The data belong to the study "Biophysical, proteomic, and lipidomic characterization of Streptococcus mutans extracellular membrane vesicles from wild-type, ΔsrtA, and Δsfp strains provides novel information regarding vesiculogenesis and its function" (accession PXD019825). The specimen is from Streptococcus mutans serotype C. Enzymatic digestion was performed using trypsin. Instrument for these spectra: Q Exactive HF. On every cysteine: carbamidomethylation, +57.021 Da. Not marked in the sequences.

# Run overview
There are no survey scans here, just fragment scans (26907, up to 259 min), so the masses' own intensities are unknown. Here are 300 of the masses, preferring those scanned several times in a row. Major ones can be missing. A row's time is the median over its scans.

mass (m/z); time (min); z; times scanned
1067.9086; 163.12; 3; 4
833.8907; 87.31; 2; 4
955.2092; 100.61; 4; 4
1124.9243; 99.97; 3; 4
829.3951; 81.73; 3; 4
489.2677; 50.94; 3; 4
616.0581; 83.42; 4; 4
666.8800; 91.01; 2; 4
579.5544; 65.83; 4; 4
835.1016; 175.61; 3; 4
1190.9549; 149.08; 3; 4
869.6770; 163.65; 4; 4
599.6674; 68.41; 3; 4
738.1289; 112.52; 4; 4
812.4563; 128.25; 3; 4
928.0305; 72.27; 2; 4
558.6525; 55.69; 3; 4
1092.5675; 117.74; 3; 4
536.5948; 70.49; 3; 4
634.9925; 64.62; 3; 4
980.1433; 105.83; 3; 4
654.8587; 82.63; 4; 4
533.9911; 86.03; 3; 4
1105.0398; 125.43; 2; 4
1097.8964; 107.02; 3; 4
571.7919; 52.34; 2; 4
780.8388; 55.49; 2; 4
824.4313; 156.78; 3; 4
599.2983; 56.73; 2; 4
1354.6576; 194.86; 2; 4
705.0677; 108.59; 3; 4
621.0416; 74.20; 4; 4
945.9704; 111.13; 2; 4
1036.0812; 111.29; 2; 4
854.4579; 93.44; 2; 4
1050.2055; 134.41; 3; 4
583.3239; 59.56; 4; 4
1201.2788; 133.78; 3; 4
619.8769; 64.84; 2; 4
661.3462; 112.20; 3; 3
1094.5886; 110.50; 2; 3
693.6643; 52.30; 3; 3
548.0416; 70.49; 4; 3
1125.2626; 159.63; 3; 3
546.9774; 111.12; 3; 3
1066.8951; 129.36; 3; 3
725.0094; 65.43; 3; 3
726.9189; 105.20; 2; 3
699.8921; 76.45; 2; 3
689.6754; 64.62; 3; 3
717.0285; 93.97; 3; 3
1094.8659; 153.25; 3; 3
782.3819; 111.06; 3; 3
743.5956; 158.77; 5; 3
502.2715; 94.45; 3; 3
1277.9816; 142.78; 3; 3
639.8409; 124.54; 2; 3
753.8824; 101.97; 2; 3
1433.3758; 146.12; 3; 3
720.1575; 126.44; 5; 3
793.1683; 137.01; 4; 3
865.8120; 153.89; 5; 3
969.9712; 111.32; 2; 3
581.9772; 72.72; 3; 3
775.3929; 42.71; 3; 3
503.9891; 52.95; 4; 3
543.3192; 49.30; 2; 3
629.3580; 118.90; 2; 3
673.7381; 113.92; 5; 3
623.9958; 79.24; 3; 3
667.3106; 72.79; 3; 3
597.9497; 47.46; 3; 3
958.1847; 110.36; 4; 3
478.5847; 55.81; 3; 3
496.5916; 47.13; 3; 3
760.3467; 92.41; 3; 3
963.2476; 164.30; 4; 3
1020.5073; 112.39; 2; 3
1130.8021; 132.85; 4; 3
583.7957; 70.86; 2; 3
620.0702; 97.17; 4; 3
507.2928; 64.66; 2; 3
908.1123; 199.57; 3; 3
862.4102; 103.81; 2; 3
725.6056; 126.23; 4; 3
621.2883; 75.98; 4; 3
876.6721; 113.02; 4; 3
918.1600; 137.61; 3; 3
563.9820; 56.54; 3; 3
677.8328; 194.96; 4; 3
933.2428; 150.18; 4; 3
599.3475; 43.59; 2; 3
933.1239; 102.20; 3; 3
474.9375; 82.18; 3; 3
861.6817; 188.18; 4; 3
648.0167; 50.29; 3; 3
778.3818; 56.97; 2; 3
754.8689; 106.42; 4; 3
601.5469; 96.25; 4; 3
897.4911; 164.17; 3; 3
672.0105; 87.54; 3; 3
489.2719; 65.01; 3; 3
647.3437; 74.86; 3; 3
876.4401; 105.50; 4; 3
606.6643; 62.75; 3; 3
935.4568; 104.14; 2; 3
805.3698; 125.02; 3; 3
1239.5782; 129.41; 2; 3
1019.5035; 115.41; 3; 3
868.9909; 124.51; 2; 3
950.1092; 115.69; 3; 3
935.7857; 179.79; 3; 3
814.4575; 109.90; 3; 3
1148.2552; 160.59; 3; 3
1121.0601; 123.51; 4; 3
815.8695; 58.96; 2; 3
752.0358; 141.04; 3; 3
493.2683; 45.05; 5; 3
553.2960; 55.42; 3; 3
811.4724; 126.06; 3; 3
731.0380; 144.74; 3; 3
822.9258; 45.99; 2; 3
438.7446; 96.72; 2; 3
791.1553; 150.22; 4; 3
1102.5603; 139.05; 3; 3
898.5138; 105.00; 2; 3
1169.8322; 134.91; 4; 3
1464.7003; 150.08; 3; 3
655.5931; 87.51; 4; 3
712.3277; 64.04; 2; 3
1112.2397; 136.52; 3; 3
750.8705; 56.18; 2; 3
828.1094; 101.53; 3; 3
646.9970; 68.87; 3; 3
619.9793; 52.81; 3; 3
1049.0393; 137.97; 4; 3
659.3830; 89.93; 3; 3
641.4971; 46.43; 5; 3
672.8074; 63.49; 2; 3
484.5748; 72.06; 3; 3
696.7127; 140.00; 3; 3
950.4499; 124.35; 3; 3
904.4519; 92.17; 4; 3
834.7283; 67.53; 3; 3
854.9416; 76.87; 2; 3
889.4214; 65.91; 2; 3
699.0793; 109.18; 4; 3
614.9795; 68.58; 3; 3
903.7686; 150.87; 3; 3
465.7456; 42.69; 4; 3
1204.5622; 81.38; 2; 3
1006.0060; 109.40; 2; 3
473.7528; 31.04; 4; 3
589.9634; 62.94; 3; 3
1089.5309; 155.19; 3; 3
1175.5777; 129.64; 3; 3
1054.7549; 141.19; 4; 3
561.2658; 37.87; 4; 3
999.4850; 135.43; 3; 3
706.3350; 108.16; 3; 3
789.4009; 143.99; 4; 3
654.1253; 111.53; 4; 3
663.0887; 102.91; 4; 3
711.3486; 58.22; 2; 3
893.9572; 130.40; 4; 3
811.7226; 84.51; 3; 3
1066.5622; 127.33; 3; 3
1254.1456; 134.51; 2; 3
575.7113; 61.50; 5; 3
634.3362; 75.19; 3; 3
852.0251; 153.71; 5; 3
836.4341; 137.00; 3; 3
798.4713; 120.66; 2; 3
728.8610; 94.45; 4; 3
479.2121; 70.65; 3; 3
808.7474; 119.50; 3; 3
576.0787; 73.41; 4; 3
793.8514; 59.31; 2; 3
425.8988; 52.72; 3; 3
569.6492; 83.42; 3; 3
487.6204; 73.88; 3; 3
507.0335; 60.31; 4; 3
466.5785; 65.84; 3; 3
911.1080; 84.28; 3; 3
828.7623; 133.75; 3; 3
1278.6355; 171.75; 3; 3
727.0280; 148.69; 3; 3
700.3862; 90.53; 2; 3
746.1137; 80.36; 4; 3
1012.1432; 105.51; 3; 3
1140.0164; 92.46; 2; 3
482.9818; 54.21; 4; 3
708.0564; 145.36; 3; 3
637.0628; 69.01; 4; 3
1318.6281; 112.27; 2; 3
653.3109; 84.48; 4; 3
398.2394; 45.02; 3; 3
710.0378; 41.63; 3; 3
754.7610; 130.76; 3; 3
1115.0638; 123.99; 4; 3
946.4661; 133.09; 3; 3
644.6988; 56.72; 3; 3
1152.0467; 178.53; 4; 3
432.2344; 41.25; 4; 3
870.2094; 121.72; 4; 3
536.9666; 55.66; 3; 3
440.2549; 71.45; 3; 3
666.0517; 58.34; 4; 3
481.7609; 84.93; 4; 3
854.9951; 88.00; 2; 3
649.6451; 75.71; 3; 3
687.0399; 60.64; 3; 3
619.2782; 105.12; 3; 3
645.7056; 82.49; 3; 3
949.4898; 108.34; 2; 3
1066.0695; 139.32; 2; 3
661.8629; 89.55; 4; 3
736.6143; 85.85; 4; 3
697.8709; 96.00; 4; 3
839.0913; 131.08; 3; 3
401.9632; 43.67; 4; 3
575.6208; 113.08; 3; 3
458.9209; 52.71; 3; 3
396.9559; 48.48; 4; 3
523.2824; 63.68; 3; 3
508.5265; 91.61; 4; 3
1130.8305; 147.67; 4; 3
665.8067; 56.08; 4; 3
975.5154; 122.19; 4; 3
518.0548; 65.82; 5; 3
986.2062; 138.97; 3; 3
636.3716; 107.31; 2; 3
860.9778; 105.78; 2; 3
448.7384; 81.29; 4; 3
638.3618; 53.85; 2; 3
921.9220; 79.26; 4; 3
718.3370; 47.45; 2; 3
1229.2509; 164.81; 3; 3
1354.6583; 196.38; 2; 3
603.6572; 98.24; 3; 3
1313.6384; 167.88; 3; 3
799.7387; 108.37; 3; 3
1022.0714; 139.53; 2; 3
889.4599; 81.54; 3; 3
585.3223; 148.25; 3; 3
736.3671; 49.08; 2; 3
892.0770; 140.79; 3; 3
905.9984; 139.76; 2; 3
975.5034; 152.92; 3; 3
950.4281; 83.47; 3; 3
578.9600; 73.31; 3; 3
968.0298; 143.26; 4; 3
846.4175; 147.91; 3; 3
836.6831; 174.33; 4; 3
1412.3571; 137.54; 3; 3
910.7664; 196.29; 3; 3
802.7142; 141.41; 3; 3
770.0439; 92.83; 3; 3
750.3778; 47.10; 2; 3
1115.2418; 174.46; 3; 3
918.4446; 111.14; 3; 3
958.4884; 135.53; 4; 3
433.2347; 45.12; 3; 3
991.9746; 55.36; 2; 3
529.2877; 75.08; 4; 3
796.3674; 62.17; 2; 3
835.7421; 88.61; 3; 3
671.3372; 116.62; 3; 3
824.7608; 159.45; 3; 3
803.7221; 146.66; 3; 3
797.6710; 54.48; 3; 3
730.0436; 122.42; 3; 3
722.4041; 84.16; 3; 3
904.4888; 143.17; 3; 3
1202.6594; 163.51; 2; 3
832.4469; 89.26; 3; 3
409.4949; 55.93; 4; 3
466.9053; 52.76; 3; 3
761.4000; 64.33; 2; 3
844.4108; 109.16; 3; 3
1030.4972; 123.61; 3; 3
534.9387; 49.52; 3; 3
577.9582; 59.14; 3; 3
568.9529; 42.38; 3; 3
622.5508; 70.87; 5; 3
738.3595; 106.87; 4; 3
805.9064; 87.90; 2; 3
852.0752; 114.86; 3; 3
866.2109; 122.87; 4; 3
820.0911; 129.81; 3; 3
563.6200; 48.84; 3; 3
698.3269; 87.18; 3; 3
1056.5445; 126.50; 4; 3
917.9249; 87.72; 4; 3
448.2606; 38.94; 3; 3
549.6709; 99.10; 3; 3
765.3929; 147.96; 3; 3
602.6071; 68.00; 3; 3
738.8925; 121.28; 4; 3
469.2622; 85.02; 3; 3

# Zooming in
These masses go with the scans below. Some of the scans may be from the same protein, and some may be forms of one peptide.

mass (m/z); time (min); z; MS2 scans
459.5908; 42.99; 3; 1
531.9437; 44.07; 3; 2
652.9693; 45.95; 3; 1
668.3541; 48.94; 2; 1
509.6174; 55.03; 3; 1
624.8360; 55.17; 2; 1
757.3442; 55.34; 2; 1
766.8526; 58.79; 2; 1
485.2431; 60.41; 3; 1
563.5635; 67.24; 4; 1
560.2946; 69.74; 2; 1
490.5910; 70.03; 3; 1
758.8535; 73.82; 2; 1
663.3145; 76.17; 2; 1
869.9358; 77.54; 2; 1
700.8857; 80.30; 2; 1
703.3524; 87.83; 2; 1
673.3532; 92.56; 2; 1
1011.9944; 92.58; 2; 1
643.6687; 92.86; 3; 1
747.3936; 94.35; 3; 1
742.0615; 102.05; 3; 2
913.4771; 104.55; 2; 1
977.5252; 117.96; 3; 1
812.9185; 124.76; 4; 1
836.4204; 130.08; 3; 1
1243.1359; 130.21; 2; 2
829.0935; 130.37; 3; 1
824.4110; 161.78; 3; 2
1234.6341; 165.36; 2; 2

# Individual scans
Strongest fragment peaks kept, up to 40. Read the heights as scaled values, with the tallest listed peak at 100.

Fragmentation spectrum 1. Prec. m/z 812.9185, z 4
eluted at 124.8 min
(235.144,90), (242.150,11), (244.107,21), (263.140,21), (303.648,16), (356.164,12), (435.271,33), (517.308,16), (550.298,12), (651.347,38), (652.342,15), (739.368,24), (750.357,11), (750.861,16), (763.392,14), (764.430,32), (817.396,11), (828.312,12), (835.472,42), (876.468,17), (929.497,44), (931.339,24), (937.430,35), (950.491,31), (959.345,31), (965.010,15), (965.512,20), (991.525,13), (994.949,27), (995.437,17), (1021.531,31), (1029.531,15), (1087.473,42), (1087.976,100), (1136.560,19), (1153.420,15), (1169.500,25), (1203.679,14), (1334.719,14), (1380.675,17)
Possible identities:
1. QLMVYEALGWEAPAFAHMTLIINSETGKK - 90%
Fragment ions:
y17^2	929.497
y18^2 13C	965.512
y25-NH3^2	1380.675
y8	876.468
y18^2	965.010
y19^2	1029.531
y11	1203.679
y7	763.392
y12	1334.719
b3-NH3	356.164
b2	242.150
b7-H2O	817.396

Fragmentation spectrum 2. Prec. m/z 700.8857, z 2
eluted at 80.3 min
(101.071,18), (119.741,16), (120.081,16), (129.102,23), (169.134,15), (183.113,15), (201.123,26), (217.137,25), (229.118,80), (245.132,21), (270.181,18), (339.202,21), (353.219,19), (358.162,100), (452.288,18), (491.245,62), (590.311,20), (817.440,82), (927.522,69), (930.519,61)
Possible identities:
1. LDEIINLVSQEK - 99%
Fragment ions:
b3	358.162
y7	817.440
b2	229.118
y4	491.245
y8	930.519
a2	201.123
y1-H2O	129.102
y5	590.311
Imm-Q	101.071

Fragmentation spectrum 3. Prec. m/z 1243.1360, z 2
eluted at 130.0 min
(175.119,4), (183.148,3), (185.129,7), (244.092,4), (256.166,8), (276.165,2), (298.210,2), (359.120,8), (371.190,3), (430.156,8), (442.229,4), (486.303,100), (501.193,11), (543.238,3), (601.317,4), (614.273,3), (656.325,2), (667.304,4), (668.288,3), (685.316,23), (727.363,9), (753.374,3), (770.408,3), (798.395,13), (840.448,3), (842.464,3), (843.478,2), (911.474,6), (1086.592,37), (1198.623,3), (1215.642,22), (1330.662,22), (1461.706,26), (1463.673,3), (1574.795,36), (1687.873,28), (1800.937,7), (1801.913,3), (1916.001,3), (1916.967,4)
Possible identities:
1. ALAADQDIILMDEPFGALDPITR - 99%
Fragment ions:
y4	486.303
y10	1086.592
y14	1574.795
y15	1687.873
y13	1461.706
b7	685.316
y12	1330.662
y11	1215.642
b8	798.395
internal ADQD	430.156
b3	256.166
internal DQD	359.120
b2	185.129
y16	1800.937
b9	911.474
internal DQ	244.092
b7-H2O	667.304
b5	442.229
y1	175.119
a8	770.408
y8	842.464
b7-NH3	668.288
internal LAAD	371.190
y11-NH3	1198.623
y17	1916.001
y2	276.165

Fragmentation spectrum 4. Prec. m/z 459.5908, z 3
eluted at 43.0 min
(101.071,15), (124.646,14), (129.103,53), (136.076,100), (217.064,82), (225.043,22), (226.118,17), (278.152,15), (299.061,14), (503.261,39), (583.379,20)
Possible identities:
1. KLVELYQPQMK - 90%
Fragment ions:
Imm-Y	136.076
y1-H2O	129.103
y4	503.261
b5	583.379
internal QP	226.118
Imm-Q	101.071
y2	278.152

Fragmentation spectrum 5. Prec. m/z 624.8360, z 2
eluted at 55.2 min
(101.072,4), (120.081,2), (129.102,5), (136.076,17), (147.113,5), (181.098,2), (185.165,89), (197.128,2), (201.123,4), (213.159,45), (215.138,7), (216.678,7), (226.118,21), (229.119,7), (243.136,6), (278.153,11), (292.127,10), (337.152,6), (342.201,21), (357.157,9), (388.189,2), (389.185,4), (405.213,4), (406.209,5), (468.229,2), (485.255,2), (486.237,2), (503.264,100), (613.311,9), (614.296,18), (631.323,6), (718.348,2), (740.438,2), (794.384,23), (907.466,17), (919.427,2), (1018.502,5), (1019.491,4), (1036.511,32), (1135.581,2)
Possible identities:
1. LVELYQPQMK - 99%
Fragment ions:
y4	503.264
a2	185.165
b2	213.159
y8	1036.511
y6	794.384
b3	342.201
internal QP	226.118
y5-NH3	614.296
y7	907.466
Imm-Y	136.076
y2	278.153
internal YQ	292.127
internal PQM	357.157
internal EL-CO	215.138
internal VE	229.119
internal EL	243.136
y5	631.323
y1-H2O	129.102
y3	406.209
y1	147.113
y8-H2O	1018.502
Imm-Q	101.072
y3-NH3	389.185
y8-NH3	1019.491
internal VE-CO	201.123
internal LYQ	405.213
y4-H2O	485.255
y9	1135.581
y4-NH3	486.237

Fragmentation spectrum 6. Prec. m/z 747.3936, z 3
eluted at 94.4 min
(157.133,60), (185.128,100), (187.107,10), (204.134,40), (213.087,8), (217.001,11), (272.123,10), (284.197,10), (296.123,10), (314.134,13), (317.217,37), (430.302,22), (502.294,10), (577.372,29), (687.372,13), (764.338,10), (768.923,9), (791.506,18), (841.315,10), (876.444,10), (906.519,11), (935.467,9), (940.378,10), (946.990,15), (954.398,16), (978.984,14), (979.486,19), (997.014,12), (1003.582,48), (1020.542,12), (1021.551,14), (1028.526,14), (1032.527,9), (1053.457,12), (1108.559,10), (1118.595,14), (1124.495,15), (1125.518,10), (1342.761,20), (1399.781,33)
Possible identities:
1. IAVSGEM(+15.99)HGPELPDTIFLLGK - 99%
Fragment ions:
b2	185.128
a2	157.133
y9	1003.582
y2	204.134
y3	317.217
y13	1399.781
y5	577.372
y4	430.302
y12	1342.761
y18^2 13C	979.486
y7	791.506
b11	1124.495
y18-CH4SO^2	946.990
y18^2	978.984
y19^2	1028.526
internal PDTIFL	687.372
internal PDT	314.134
y8	906.519
internal PDT-H2O	296.123
b3	284.197
y9^2	502.294
y2-NH3	187.107
y17^2	935.467
y14^2	768.923
internal PD	213.087

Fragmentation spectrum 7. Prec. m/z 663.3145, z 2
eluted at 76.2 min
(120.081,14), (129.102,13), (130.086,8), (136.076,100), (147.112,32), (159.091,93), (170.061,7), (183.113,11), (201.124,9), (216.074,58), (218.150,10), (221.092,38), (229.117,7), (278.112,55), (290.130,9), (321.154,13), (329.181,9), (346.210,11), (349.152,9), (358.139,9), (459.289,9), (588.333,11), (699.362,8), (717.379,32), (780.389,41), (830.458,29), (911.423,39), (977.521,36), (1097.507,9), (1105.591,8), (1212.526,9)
Possible identities:
1. LDWMNNEYIK - 99%
Fragment ions:
Imm-Y	136.076
Imm-W	159.091
y6	780.389
y7	911.423
y1	147.112
y1-H2O	129.102
y9	1212.526
a2	201.124
y8	1097.507
y1-NH3	130.086
b2	229.117
Probably co-isolated: YGGAFLEELQAK [z=2] - y2 218.150, b2 221.092, b3 278.112, y3 346.210, b4 349.152, y4 459.289, y5 588.333, y6 717.379, y7 830.458, y8 977.521, y10 1105.591

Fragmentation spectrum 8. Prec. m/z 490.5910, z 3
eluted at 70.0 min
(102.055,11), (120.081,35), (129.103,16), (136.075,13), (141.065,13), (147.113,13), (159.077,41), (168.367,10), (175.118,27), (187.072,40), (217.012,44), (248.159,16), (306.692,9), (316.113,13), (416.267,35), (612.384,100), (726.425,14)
Possible identities:
1. GEEISDLNPVQLR - 99%
Fragment ions:
y5	612.384
a2	159.077
b2	187.072
y3	416.267
y1	175.118
y6	726.425
b3	316.113
Imm-E	102.055
y5^2	306.692

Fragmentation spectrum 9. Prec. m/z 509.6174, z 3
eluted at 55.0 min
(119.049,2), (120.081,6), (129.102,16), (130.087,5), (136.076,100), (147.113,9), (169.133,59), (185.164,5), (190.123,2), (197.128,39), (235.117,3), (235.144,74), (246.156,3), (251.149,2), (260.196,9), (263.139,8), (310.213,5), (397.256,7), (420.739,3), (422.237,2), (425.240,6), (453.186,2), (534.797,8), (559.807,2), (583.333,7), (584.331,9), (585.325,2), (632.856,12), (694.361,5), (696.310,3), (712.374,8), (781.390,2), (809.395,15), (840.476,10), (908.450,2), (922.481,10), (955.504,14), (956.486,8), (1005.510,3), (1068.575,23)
Possible identities:
1. YVPVIDKEWHLK - 99%
Fragment ions:
Imm-Y	136.076
a2	235.144
internal VP-CO	169.133
internal VP	197.128
y8	1068.575
y1-H2O	129.102
y7	955.504
y10^2	632.856
y6	840.476
y2	260.196
y1	147.113
y9^2	584.331
b2	263.139
y8^2	534.797
y5	712.374
y3	397.256
y4	583.333
internal PVID	425.240
y5-H2O	694.361
internal PVI	310.213
y1-NH3	130.087
y6^2	420.739
y10^3	422.237
internal HL	251.149
internal EWH	453.186

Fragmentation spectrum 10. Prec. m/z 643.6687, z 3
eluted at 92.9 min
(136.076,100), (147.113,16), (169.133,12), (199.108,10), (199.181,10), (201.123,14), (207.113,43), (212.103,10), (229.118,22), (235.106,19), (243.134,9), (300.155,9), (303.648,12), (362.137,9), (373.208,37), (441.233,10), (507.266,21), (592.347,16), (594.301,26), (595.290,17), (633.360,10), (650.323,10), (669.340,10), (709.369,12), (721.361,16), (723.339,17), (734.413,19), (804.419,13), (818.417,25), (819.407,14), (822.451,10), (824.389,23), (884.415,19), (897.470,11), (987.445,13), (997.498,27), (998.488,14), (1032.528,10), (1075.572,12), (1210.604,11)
Possible identities:
1. ILVHEPDLDYTMEILK - 90%
Fragment ions:
Imm-Y	136.076
y6	734.413
y1	147.113
b5	592.347
b7	804.419
y7	897.470
b9	1032.528
y11^2	669.340
a2	199.181
y5	633.360
internal TME	362.137
Probably co-isolated: GNPTLEVEVYTESGAFGR [z=3] - y5 507.266, y6 594.301, y7 723.339, y8 824.389, y9 987.445

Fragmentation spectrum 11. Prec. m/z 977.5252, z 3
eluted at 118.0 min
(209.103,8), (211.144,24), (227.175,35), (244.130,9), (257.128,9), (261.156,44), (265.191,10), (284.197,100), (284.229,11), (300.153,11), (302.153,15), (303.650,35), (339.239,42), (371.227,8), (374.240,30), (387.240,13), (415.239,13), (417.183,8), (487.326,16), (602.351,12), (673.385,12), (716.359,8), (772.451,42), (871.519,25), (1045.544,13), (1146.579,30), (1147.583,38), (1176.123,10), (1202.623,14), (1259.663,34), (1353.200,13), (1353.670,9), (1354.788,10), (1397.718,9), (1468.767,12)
Possible identities:
1. LLGMIDVESLNNNYKQNLVVADILNK - 90%
Fragment ions:
b3	284.197
y2	261.156
y7	772.451
b2	227.175
y3	374.240
y8	871.519
y4	487.326
internal LGM	302.153
b4	415.239
a4	387.240
y5	602.351
y6	673.385
internal ADI	300.153
y12	1354.788
y2-NH3	244.130
internal GMID	417.183

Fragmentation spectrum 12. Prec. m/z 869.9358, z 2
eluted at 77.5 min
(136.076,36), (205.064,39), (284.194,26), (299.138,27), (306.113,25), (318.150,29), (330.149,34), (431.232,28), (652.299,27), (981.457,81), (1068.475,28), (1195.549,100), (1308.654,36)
Possible identities:
1. LLGM(+15.99)IDVESLNNNYK - 90%
Fragment ions:
y10	1195.549
y8	981.457
internal GM(+15.99)	205.064
Imm-Y	136.076
b4	431.232
y5	652.299
b3	284.194

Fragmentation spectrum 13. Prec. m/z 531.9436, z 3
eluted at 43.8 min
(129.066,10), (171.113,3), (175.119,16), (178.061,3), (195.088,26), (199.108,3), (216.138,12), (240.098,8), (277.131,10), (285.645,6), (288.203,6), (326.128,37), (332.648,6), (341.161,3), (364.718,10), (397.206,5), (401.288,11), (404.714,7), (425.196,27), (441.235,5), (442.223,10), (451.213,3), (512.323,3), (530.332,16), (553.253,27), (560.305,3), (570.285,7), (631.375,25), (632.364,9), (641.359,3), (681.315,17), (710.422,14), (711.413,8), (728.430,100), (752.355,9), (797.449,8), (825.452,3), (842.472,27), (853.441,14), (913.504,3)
Possible identities:
1. GHMVQQANPTELLR - 99%
Fragment ions:
y6	728.430
b3	326.128
y7	842.472
b4	425.196
b5	553.253
b2	195.088
y5	631.375
b6	681.315
y1	175.119
y4	530.332
y6-H2O	710.422
y3	401.288
b5^2	277.131
y6^2	364.718
b7	752.355
y2	288.203
b6-NH3^2	332.648
internal PTEL	441.235
internal PT-CO	171.113
y4-H2O	512.323
internal PT	199.108
y8	913.504
y7-NH3	825.452
b6^2	341.161

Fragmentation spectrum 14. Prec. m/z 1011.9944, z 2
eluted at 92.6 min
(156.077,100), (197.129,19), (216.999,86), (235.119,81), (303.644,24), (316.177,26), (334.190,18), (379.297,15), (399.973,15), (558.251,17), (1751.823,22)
Possible identities:
1. HPVVAEIINAYEESTDVH - 60%
Fragment ions:
y1	156.077
b2	235.119
b3-H2O	316.177
b16-NH3	1751.823
internal PV	197.129
b3	334.190
y5	558.251

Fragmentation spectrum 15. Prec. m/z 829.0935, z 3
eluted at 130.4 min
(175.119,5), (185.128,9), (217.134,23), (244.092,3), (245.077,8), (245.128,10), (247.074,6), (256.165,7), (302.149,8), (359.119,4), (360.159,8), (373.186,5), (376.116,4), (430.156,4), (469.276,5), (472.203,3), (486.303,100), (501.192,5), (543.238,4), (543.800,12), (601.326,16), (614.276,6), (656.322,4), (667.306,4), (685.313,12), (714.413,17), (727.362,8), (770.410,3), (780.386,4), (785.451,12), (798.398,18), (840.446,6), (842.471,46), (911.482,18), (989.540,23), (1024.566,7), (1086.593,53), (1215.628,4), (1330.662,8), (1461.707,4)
The same neutral mass as scan 3, at another charge and at about the same time. Shared peaks include scan 3's b9, y1, y4, y8, y10, y11, y12 and y13.
Possible identities:
1. ALAADQDIILMDEPFGALDPITR - 99%
Fragment ions:
y4	486.303
y10	1086.593
y8	842.471
y9	989.540
internal PF-CO	217.134
b8	798.398
b9	911.482
y6	714.413
y5	601.326
b7	685.313
y10^2	543.800
y7	785.451
internal PF	245.128
b2	185.128
internal PFG	302.149
internal DE	245.077
y12	1330.662
internal LMD	360.159
b3	256.165
b10	1024.566
internal MD	247.074
internal PFGA	373.186
y1	175.119
y4-NH3	469.276
y11	1215.628
y13	1461.707
internal MDE	376.116
internal DQD	359.119
internal ADQD	430.156
b8-H2O	780.386
b7-H2O	667.306
internal DQ	244.092
internal DQDI	472.203

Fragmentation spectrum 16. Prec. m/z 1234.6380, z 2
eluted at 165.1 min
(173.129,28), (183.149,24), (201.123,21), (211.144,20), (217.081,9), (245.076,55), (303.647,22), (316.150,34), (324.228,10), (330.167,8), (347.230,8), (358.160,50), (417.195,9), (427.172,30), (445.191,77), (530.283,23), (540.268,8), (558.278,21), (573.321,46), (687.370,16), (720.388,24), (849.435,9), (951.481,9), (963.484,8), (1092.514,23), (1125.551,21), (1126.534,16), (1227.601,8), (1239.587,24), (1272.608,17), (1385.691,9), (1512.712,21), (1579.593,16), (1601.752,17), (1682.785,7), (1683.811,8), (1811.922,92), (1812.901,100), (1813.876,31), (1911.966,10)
Possible identities:
1. SIDEIVPLTDLFFEEFPELSK - 90%
Fragment ions:
y15	1811.922
b4	445.191
internal DE	245.076
internal IDE	358.160
y5	573.321
b3	316.150
a2	173.129
y6	720.388
internal PL-CO	183.149
a5	530.283
y9	1125.551
b2	201.123
b5	558.278
internal PL	211.144
y10	1272.608
y13	1601.752
internal PLTDLF	687.370
internal TD	217.081
y11	1385.691
y7	849.435
a4	417.195
internal LTD	330.167
b5-H2O	540.268
y3	347.230

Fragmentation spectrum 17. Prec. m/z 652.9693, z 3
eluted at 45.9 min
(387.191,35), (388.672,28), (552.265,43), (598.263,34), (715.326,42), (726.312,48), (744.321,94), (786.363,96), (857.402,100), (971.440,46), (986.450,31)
Possible identities:
1. EASRGDQLENAAYFEEK - 90%
Fragment ions:
b8	857.402
y6	786.363
b7	744.321
b7-H2O	726.312
y8	971.440
y4	552.265
y5	715.326
y3-H2O	387.191
b6-H2O	598.263
b9	986.450

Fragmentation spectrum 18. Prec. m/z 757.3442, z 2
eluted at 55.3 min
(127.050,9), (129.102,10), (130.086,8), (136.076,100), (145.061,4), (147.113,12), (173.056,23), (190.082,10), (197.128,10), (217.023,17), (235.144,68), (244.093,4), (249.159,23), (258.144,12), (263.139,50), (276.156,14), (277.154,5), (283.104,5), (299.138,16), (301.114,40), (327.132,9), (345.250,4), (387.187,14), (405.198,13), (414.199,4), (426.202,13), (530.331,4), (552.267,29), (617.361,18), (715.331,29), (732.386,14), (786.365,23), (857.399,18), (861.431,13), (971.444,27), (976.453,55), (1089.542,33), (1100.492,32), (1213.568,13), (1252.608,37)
Against scan 17, this peptide measures about 443.21 Da lighter. Shared peaks include that scan's y4, y5, y6 and y8. Shifted by that mass: that scan's b7 to 301.114 (b3 here), b8 to 414.199 (b4 here).
Possible identities:
1. GDQLENAAYFEEK - 99%
Fragment ions:
Imm-Y	136.076
b3	301.114
y9	1100.492
y4	552.267
y5	715.331
y8	971.444
y6	786.365
b2	173.056
y7	857.399
y2	276.156
y3-H2O	387.187
y3	405.198
y10	1213.568
y1	147.113
y2-H2O	258.144
y1-H2O	129.102
y1-NH3	130.086
b3-H2O	283.104
internal DQ	244.093
a2	145.061
b4	414.199
Probably co-isolated: VYYLDEDSGQVVK [z=2] - b2 263.139, y3 345.250, b3 426.202, y5 530.331, y6 617.361, y7 732.386, y8 861.431, y9 976.453, y10 1089.542, y11 1252.608

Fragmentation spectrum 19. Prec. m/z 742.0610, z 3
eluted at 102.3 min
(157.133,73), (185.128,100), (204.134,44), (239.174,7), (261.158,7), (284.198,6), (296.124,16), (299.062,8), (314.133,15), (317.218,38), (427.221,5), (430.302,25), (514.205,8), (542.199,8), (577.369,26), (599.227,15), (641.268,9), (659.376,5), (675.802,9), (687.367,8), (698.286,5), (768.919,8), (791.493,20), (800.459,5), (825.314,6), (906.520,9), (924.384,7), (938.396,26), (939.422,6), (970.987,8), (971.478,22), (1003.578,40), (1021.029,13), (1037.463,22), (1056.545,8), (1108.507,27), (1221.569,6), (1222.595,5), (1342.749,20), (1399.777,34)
Compared with scan 6, the neutral mass is about 16.00 Da lighter. Shared peaks include that scan's y4, y5, y7, y8, y9, y12, y13 and y14^2. Shifted by that mass, divided by the ion's charge: scan 6's b11 to 1108.507, y18^2 to 970.987.
Possible identities:
1. IAVSGEMHGPELPDTIFLLGK - 99%
Fragment ions:
b2	185.128
a2	157.133
y2	204.134
y9	1003.578
y3	317.218
y13	1399.777
b11	1108.507
y5	577.369
y4	430.302
y12	1342.749
y7	791.493
internal PDT-H2O	296.124
internal PDT	314.133
y8	906.520
y18^2	970.987
internal PDTIFL	687.367
y14^2	768.919
internal IF	261.158
b3	284.198
b12	1221.569

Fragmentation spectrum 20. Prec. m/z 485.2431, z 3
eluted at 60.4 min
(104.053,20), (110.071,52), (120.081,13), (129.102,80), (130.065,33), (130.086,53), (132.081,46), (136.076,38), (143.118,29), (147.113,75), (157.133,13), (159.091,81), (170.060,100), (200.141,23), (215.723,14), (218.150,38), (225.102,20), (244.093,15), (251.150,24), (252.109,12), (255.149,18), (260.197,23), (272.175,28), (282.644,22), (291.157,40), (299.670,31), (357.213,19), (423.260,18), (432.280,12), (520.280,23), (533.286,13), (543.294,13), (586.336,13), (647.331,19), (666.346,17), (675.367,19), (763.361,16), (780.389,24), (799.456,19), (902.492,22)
Compared with scan 7, this peptide measures about 128.09 Da heavier. The peaks in common include that scan's y1 and y6. Shifted by that mass: scan 7's b2 to 357.213 (b3 here).
Possible identities:
1. KLDWMNNEYIK - 99%
Fragment ions:
Imm-W	159.091
y1-H2O	129.102
y1	147.113
y1-NH3	130.086
Imm-Y	136.076
y6	780.389
y2	260.197
Imm-M	104.053
b3	357.213
y3	423.260
y5	666.346
y6-NH3	763.361
b4	543.294

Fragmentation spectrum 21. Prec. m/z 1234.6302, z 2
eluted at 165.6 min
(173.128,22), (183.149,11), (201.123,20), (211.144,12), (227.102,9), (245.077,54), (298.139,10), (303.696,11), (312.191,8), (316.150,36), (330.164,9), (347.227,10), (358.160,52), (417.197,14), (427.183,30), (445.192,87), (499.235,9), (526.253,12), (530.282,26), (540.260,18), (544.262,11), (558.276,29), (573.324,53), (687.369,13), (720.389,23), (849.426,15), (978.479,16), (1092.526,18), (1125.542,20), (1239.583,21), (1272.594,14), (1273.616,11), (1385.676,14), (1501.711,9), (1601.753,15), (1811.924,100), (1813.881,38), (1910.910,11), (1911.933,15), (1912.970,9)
The same precursor as scan 16. Shared peaks include scan 16's y5, y6, y7, y9, y10, y11, y13 and y15.
Possible identities:
1. SIDEIVPLTDLFFEEFPELSK - 99%
Fragment ions:
y15	1811.924
b4	445.192
internal DE	245.077
y5	573.324
internal IDE	358.160
b3	316.150
b4-H2O	427.183
b5	558.276
a5	530.282
y6	720.389
a2	173.128
y9	1125.542
b2	201.123
b5-H2O	540.260
y8	978.479
y13	1601.753
y7	849.426
y10	1272.594
y11	1385.676
a4	417.197
internal PLTDLF	687.369
internal PL	211.144
internal PL-CO	183.149
b3-H2O	298.139
y3	347.227
internal PE	227.102
internal LTD	330.164
internal PLT	312.191

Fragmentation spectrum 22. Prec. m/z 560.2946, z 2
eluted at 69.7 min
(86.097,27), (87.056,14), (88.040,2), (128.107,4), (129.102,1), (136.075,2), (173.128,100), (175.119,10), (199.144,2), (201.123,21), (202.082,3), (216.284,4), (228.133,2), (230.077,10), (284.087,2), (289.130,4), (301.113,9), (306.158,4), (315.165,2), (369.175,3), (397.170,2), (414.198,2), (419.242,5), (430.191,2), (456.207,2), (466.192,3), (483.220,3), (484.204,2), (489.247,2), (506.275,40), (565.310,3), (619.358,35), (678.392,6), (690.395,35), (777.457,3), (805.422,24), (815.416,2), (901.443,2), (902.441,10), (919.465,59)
Possible identities:
1. SLNDAISLMR - 99%
Fragment ions:
a2	173.128
y8	919.465
y4	506.275
y6	690.395
y5	619.358
Imm-L/I	86.097
y7	805.422
b2	201.123
Imm-N	87.056
y1	175.119
internal ND	230.077
y8-NH3	902.441
internal NDA	301.113
y3	419.242
y2	306.158
y2-NH3	289.130
b5-H2O	483.220
internal ND-CO	202.082
Imm-D	88.040
y4-NH3	489.247
b4	430.191
internal LN	228.133
b5-NH3	484.204
internal LNDA	414.198
b3	315.165

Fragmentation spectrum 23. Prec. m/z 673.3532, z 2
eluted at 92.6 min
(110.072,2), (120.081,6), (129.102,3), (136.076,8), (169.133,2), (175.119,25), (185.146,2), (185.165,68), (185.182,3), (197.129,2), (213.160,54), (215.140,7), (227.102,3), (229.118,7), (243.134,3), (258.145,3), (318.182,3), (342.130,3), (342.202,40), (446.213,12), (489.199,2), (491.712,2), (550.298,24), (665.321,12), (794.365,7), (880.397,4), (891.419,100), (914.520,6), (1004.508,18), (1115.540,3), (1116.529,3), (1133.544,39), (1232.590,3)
Possible identities:
1. LVELPEDFLDR - 99%
Fragment ions:
y7	891.419
a2	185.165
b2	213.160
b3	342.202
y9	1133.544
y1	175.119
y4	550.298
y8	1004.508
y7^2	446.213
y5	665.321
y6	794.365
internal VE	229.118
internal EL-CO	215.140
Imm-F	120.081
y9-H2O	1115.540
internal EL	243.134
internal PED	342.130
y9-NH3	1116.529
internal PE	227.102
internal PEDF	489.199

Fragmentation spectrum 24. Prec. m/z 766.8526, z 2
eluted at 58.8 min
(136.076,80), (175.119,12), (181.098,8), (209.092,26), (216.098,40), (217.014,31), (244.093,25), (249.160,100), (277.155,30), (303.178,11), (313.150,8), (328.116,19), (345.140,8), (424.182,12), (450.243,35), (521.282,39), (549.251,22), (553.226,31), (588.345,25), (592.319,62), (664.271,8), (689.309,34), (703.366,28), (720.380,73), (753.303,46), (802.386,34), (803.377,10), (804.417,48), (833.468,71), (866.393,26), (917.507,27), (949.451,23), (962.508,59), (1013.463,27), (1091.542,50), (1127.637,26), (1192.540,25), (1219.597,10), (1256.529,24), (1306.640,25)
Possible identities:
1. YINEFLGM(+15.99)SADEK - 90%
Fragment ions:
a2	249.160
Imm-Y	136.076
y7	753.303
y7-CH4SO	689.309
b2	277.155
y9	1013.463
y8	866.393
y11-CH4SO	1192.540
y11	1256.529
y5	549.251
Probably co-isolated: EPSQEELQAAFQR [z=2] - y1 175.119, y2 303.178, y3 450.243, y4 521.282, y5 592.319, y6 720.380, y7 833.468, y8 962.508, y9 1091.542, y11 1306.640

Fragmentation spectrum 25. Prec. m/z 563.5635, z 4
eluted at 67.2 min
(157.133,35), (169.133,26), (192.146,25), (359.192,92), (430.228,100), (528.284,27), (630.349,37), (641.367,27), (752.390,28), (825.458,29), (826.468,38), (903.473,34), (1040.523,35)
Possible identities:
1. ADVTPVKNIMLKDPVSIAPDK - 90%
Fragment ions:
y4	430.228
y3	359.192
y8	826.468
y6	630.349
b8	825.458

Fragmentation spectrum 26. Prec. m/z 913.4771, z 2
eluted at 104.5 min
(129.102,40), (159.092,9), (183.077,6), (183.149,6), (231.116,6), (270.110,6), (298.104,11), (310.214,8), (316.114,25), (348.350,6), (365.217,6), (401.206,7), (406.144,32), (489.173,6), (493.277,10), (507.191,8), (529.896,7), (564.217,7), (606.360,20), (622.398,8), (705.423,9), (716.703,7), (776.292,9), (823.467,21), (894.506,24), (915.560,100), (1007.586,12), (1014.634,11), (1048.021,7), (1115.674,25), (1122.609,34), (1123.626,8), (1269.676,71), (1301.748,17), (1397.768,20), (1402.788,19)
Possible identities:
1. EFM(+15.99)TGETVPIVLQAFK - 99%
Fragment ions:
y8	915.560
y1-H2O	129.102
b3-H2O	406.144
y10	1115.674
y5	606.360
y13	1402.788
y12	1301.748
y9	1014.634
y4	493.277
y6	705.423
internal VPI	310.214
b4-H2O	507.191
b5-H2O	564.217
y3	365.217
Probably co-isolated: EADIKFDLAFTSVLTR [z=2] - b3 316.114, y7 823.467, y8 894.506, y9 1007.586, y10 1122.609, y11 1269.676, y12 1397.768

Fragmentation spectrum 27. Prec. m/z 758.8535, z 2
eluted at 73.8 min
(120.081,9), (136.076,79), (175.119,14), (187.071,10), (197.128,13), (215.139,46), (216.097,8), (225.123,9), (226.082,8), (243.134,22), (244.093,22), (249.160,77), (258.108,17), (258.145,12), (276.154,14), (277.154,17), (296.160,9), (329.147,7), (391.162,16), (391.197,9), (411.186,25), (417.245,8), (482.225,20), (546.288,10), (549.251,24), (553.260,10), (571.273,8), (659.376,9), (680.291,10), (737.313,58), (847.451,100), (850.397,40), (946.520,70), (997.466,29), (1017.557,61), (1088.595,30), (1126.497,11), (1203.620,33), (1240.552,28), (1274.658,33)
Relative to scan 24, this peptide measures about 16.00 Da lighter. Recurring here: that scan's b2 and y5. Shifted by that mass: scan 24's y7 to 737.313, y8 to 850.397, y9 to 997.466, y11 to 1240.552.
Possible identities:
1. YINEFLGMSADEK - 99%
Fragment ions:
Imm-Y	136.076
a2	249.160
y7	737.313
y8	850.397
y9	997.466
y11	1240.552
y5	549.251
internal NE	244.093
b2	277.154
internal NEF	391.162
y2	276.154
y2-H2O	258.145
y10	1126.497
internal AD	187.071
y6	680.291
b3	391.197
Imm-F	120.081
internal NE-H2O	226.082
internal NE-CO	216.097
Probably co-isolated: ELADAAVSTIEIER [z=2] - y1 175.119, b2 243.134, y3 417.245, y4 546.288, b6 571.273, y5 659.376, y7 847.451, y8 946.520, y9 1017.557, y10 1088.595, y11 1203.620, y12 1274.658

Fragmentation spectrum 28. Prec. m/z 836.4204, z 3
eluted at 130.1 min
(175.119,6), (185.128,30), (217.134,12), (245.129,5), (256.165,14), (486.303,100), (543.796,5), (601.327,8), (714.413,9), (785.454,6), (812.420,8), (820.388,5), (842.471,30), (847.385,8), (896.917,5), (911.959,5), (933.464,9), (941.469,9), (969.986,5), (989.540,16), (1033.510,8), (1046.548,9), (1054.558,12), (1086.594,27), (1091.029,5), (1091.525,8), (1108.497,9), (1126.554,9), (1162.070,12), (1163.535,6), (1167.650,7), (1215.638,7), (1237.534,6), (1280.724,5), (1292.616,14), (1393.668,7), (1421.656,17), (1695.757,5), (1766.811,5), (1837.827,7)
Possible identities: unassigned

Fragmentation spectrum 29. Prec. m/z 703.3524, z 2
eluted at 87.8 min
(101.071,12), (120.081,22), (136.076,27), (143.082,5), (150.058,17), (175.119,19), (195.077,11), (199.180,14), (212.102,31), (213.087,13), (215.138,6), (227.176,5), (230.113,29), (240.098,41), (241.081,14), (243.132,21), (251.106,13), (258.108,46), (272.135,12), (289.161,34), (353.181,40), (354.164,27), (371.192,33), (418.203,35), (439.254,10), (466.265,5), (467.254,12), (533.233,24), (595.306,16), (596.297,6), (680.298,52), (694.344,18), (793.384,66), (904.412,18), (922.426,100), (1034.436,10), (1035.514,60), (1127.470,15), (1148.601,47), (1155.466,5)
Possible identities:
1. QELIELFDENR - 99%
Fragment ions:
y7	922.426
y6	793.384
y8	1035.514
y5	680.298
y9	1148.601
b2	258.108
b2-H2O	240.098
b3-H2O	353.181
y3	418.203
y2	289.161
b3	371.192
a2	230.113
b3-NH3	354.164
y4	533.233
Imm-F	120.081
internal EL	243.132
y1	175.119
y7-H2O	904.412
precursor-H2O^2	694.344
b5-H2O	595.306
internal LI-CO	199.180
b2-NH3	241.081
y2-NH3	272.135
b4-NH3	467.254
a1	101.071
internal EL-CO	215.138
b5-NH3	596.297
internal LI	227.176
b4-H2O	466.265

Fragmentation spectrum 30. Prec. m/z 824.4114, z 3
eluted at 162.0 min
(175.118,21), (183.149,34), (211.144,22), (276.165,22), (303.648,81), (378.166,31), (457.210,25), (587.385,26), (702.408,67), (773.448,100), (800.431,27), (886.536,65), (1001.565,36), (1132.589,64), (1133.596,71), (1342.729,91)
Possible identities:
1. VDYVTEMYQPLMDLADVVITR - 99%
Fragment ions:
y7	773.448
y12	1342.729
y10 13C	1133.596
y6	702.408
y8	886.536
y10	1132.589
y9	1001.565
internal PL-CO	183.149
b3	378.166
y5	587.385
internal PLMD	457.210
y2	276.165
internal PL	211.144
y1	175.118

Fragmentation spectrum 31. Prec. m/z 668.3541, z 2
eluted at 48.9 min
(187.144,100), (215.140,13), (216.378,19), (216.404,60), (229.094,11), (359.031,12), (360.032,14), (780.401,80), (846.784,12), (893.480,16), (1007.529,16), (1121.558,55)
Possible identities:
1. TLNNLSQNLYR - 90%
Fragment ions:
a2	187.144
y6	780.401
y7	893.480
y8	1007.529
b2	215.140
internal NN	229.094

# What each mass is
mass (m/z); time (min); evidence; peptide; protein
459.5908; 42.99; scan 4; KLVELYQPQMK; gltX
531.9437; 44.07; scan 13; GHMVQQANPTELLR; Quaternary amine transport ATP-binding protein (A0AAX1K1G4)
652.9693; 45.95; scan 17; EASRGDQLENAAYFEEK; murG
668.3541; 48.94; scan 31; TLNNLSQNLYR; murG
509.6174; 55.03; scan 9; YVPVIDKEWHLK; Quaternary amine transport ATP-binding protein (A0AAX1K1G4)
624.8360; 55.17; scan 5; LVELYQPQMK; gltX
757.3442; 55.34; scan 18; GDQLENAAYFEEK; murG
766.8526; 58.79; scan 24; YINEFLGM(+15.99)SADEK; gltX
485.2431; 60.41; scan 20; KLDWMNNEYIK; gltX
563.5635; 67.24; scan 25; ADVTPVKNIMLKDPVSIAPDK; Quaternary amine transport ATP-binding protein (A0AAX1K1G4)
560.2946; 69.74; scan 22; SLNDAISLMR; Quaternary amine transport ATP-binding protein (A0AAX1K1G4)
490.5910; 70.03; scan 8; GEEISDLNPVQLR; Quaternary amine transport ATP-binding protein (A0AAX1K1G4)
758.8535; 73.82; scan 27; YINEFLGMSADEK; gltX
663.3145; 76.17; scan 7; LDWMNNEYIK; gltX
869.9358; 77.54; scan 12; LLGM(+15.99)IDVESLNNNYK; Quaternary amine transport ATP-binding protein (A0AAX1K1G4)
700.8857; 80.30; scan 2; LDEIINLVSQEK; Lactose phosphotransferase system repressor (A0AAX1K0S1)
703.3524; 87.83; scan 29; QELIELFDENR; gltX
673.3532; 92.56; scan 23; LVELPEDFLDR; Quaternary amine transport ATP-binding protein (A0AAX1K1G4)
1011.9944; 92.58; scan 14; HPVVAEIINAYEESTDVH (uncertain); PhoH-like protein (A0AAX1K2P1), if the peptide is right
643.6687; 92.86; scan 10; ILVHEPDLDYTMEILK; clpB
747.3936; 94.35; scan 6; IAVSGEM(+15.99)HGPELPDTIFLLGK; gltX
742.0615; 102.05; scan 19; IAVSGEMHGPELPDTIFLLGK; gltX
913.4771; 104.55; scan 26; EFM(+15.99)TGETVPIVLQAFK; a variant or close relative of gltX
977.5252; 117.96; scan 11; LLGMIDVESLNNNYKQNLVVADILNK; Quaternary amine transport ATP-binding protein (A0AAX1K1G4)
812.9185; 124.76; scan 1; QLMVYEALGWEAPAFAHMTLIINSETGKK; gltX
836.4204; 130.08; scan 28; unknown; -
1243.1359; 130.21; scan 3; ALAADQDIILMDEPFGALDPITR; Quaternary amine transport ATP-binding protein (A0AAX1K1G4)
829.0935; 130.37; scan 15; ALAADQDIILMDEPFGALDPITR; Quaternary amine transport ATP-binding protein (A0AAX1K1G4)
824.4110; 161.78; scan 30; VDYVTEMYQPLMDLADVVITR; murG
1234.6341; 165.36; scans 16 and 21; SIDEIVPLTDLFFEEFPELSK; a variant or close relative of gltX

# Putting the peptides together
- Scans 1, 4, 5, 6, 7, 16, 19, 20, 21, 24, 26, 27 and 29: 10 peptides of Glutamate--tRNA ligase (gltX, Q8DVX9) or of its close relatives.
- Scans 3, 8, 9, 11, 12, 13, 15, 22, 23 and 25: 9 peptides of Quaternary amine transport ATP-binding protein (IGS65_007385, A0AAX1K1G4). These scans cover residues 67-79, 125-135, 153-175, 216-229, 250-280, 296-321 and 346-357 of its 383 residues.
- Scans 17, 18, 30 and 31: 4 peptides of UDP-N-acetylglucosamine--N-acetylmuramyl-(pentapeptide) pyrophosphoryl-undecaprenol N-acetylglucosamine transferase (murG, Q8DVE2). These scans cover residues 229-260 and 284-300 of its 361 residues.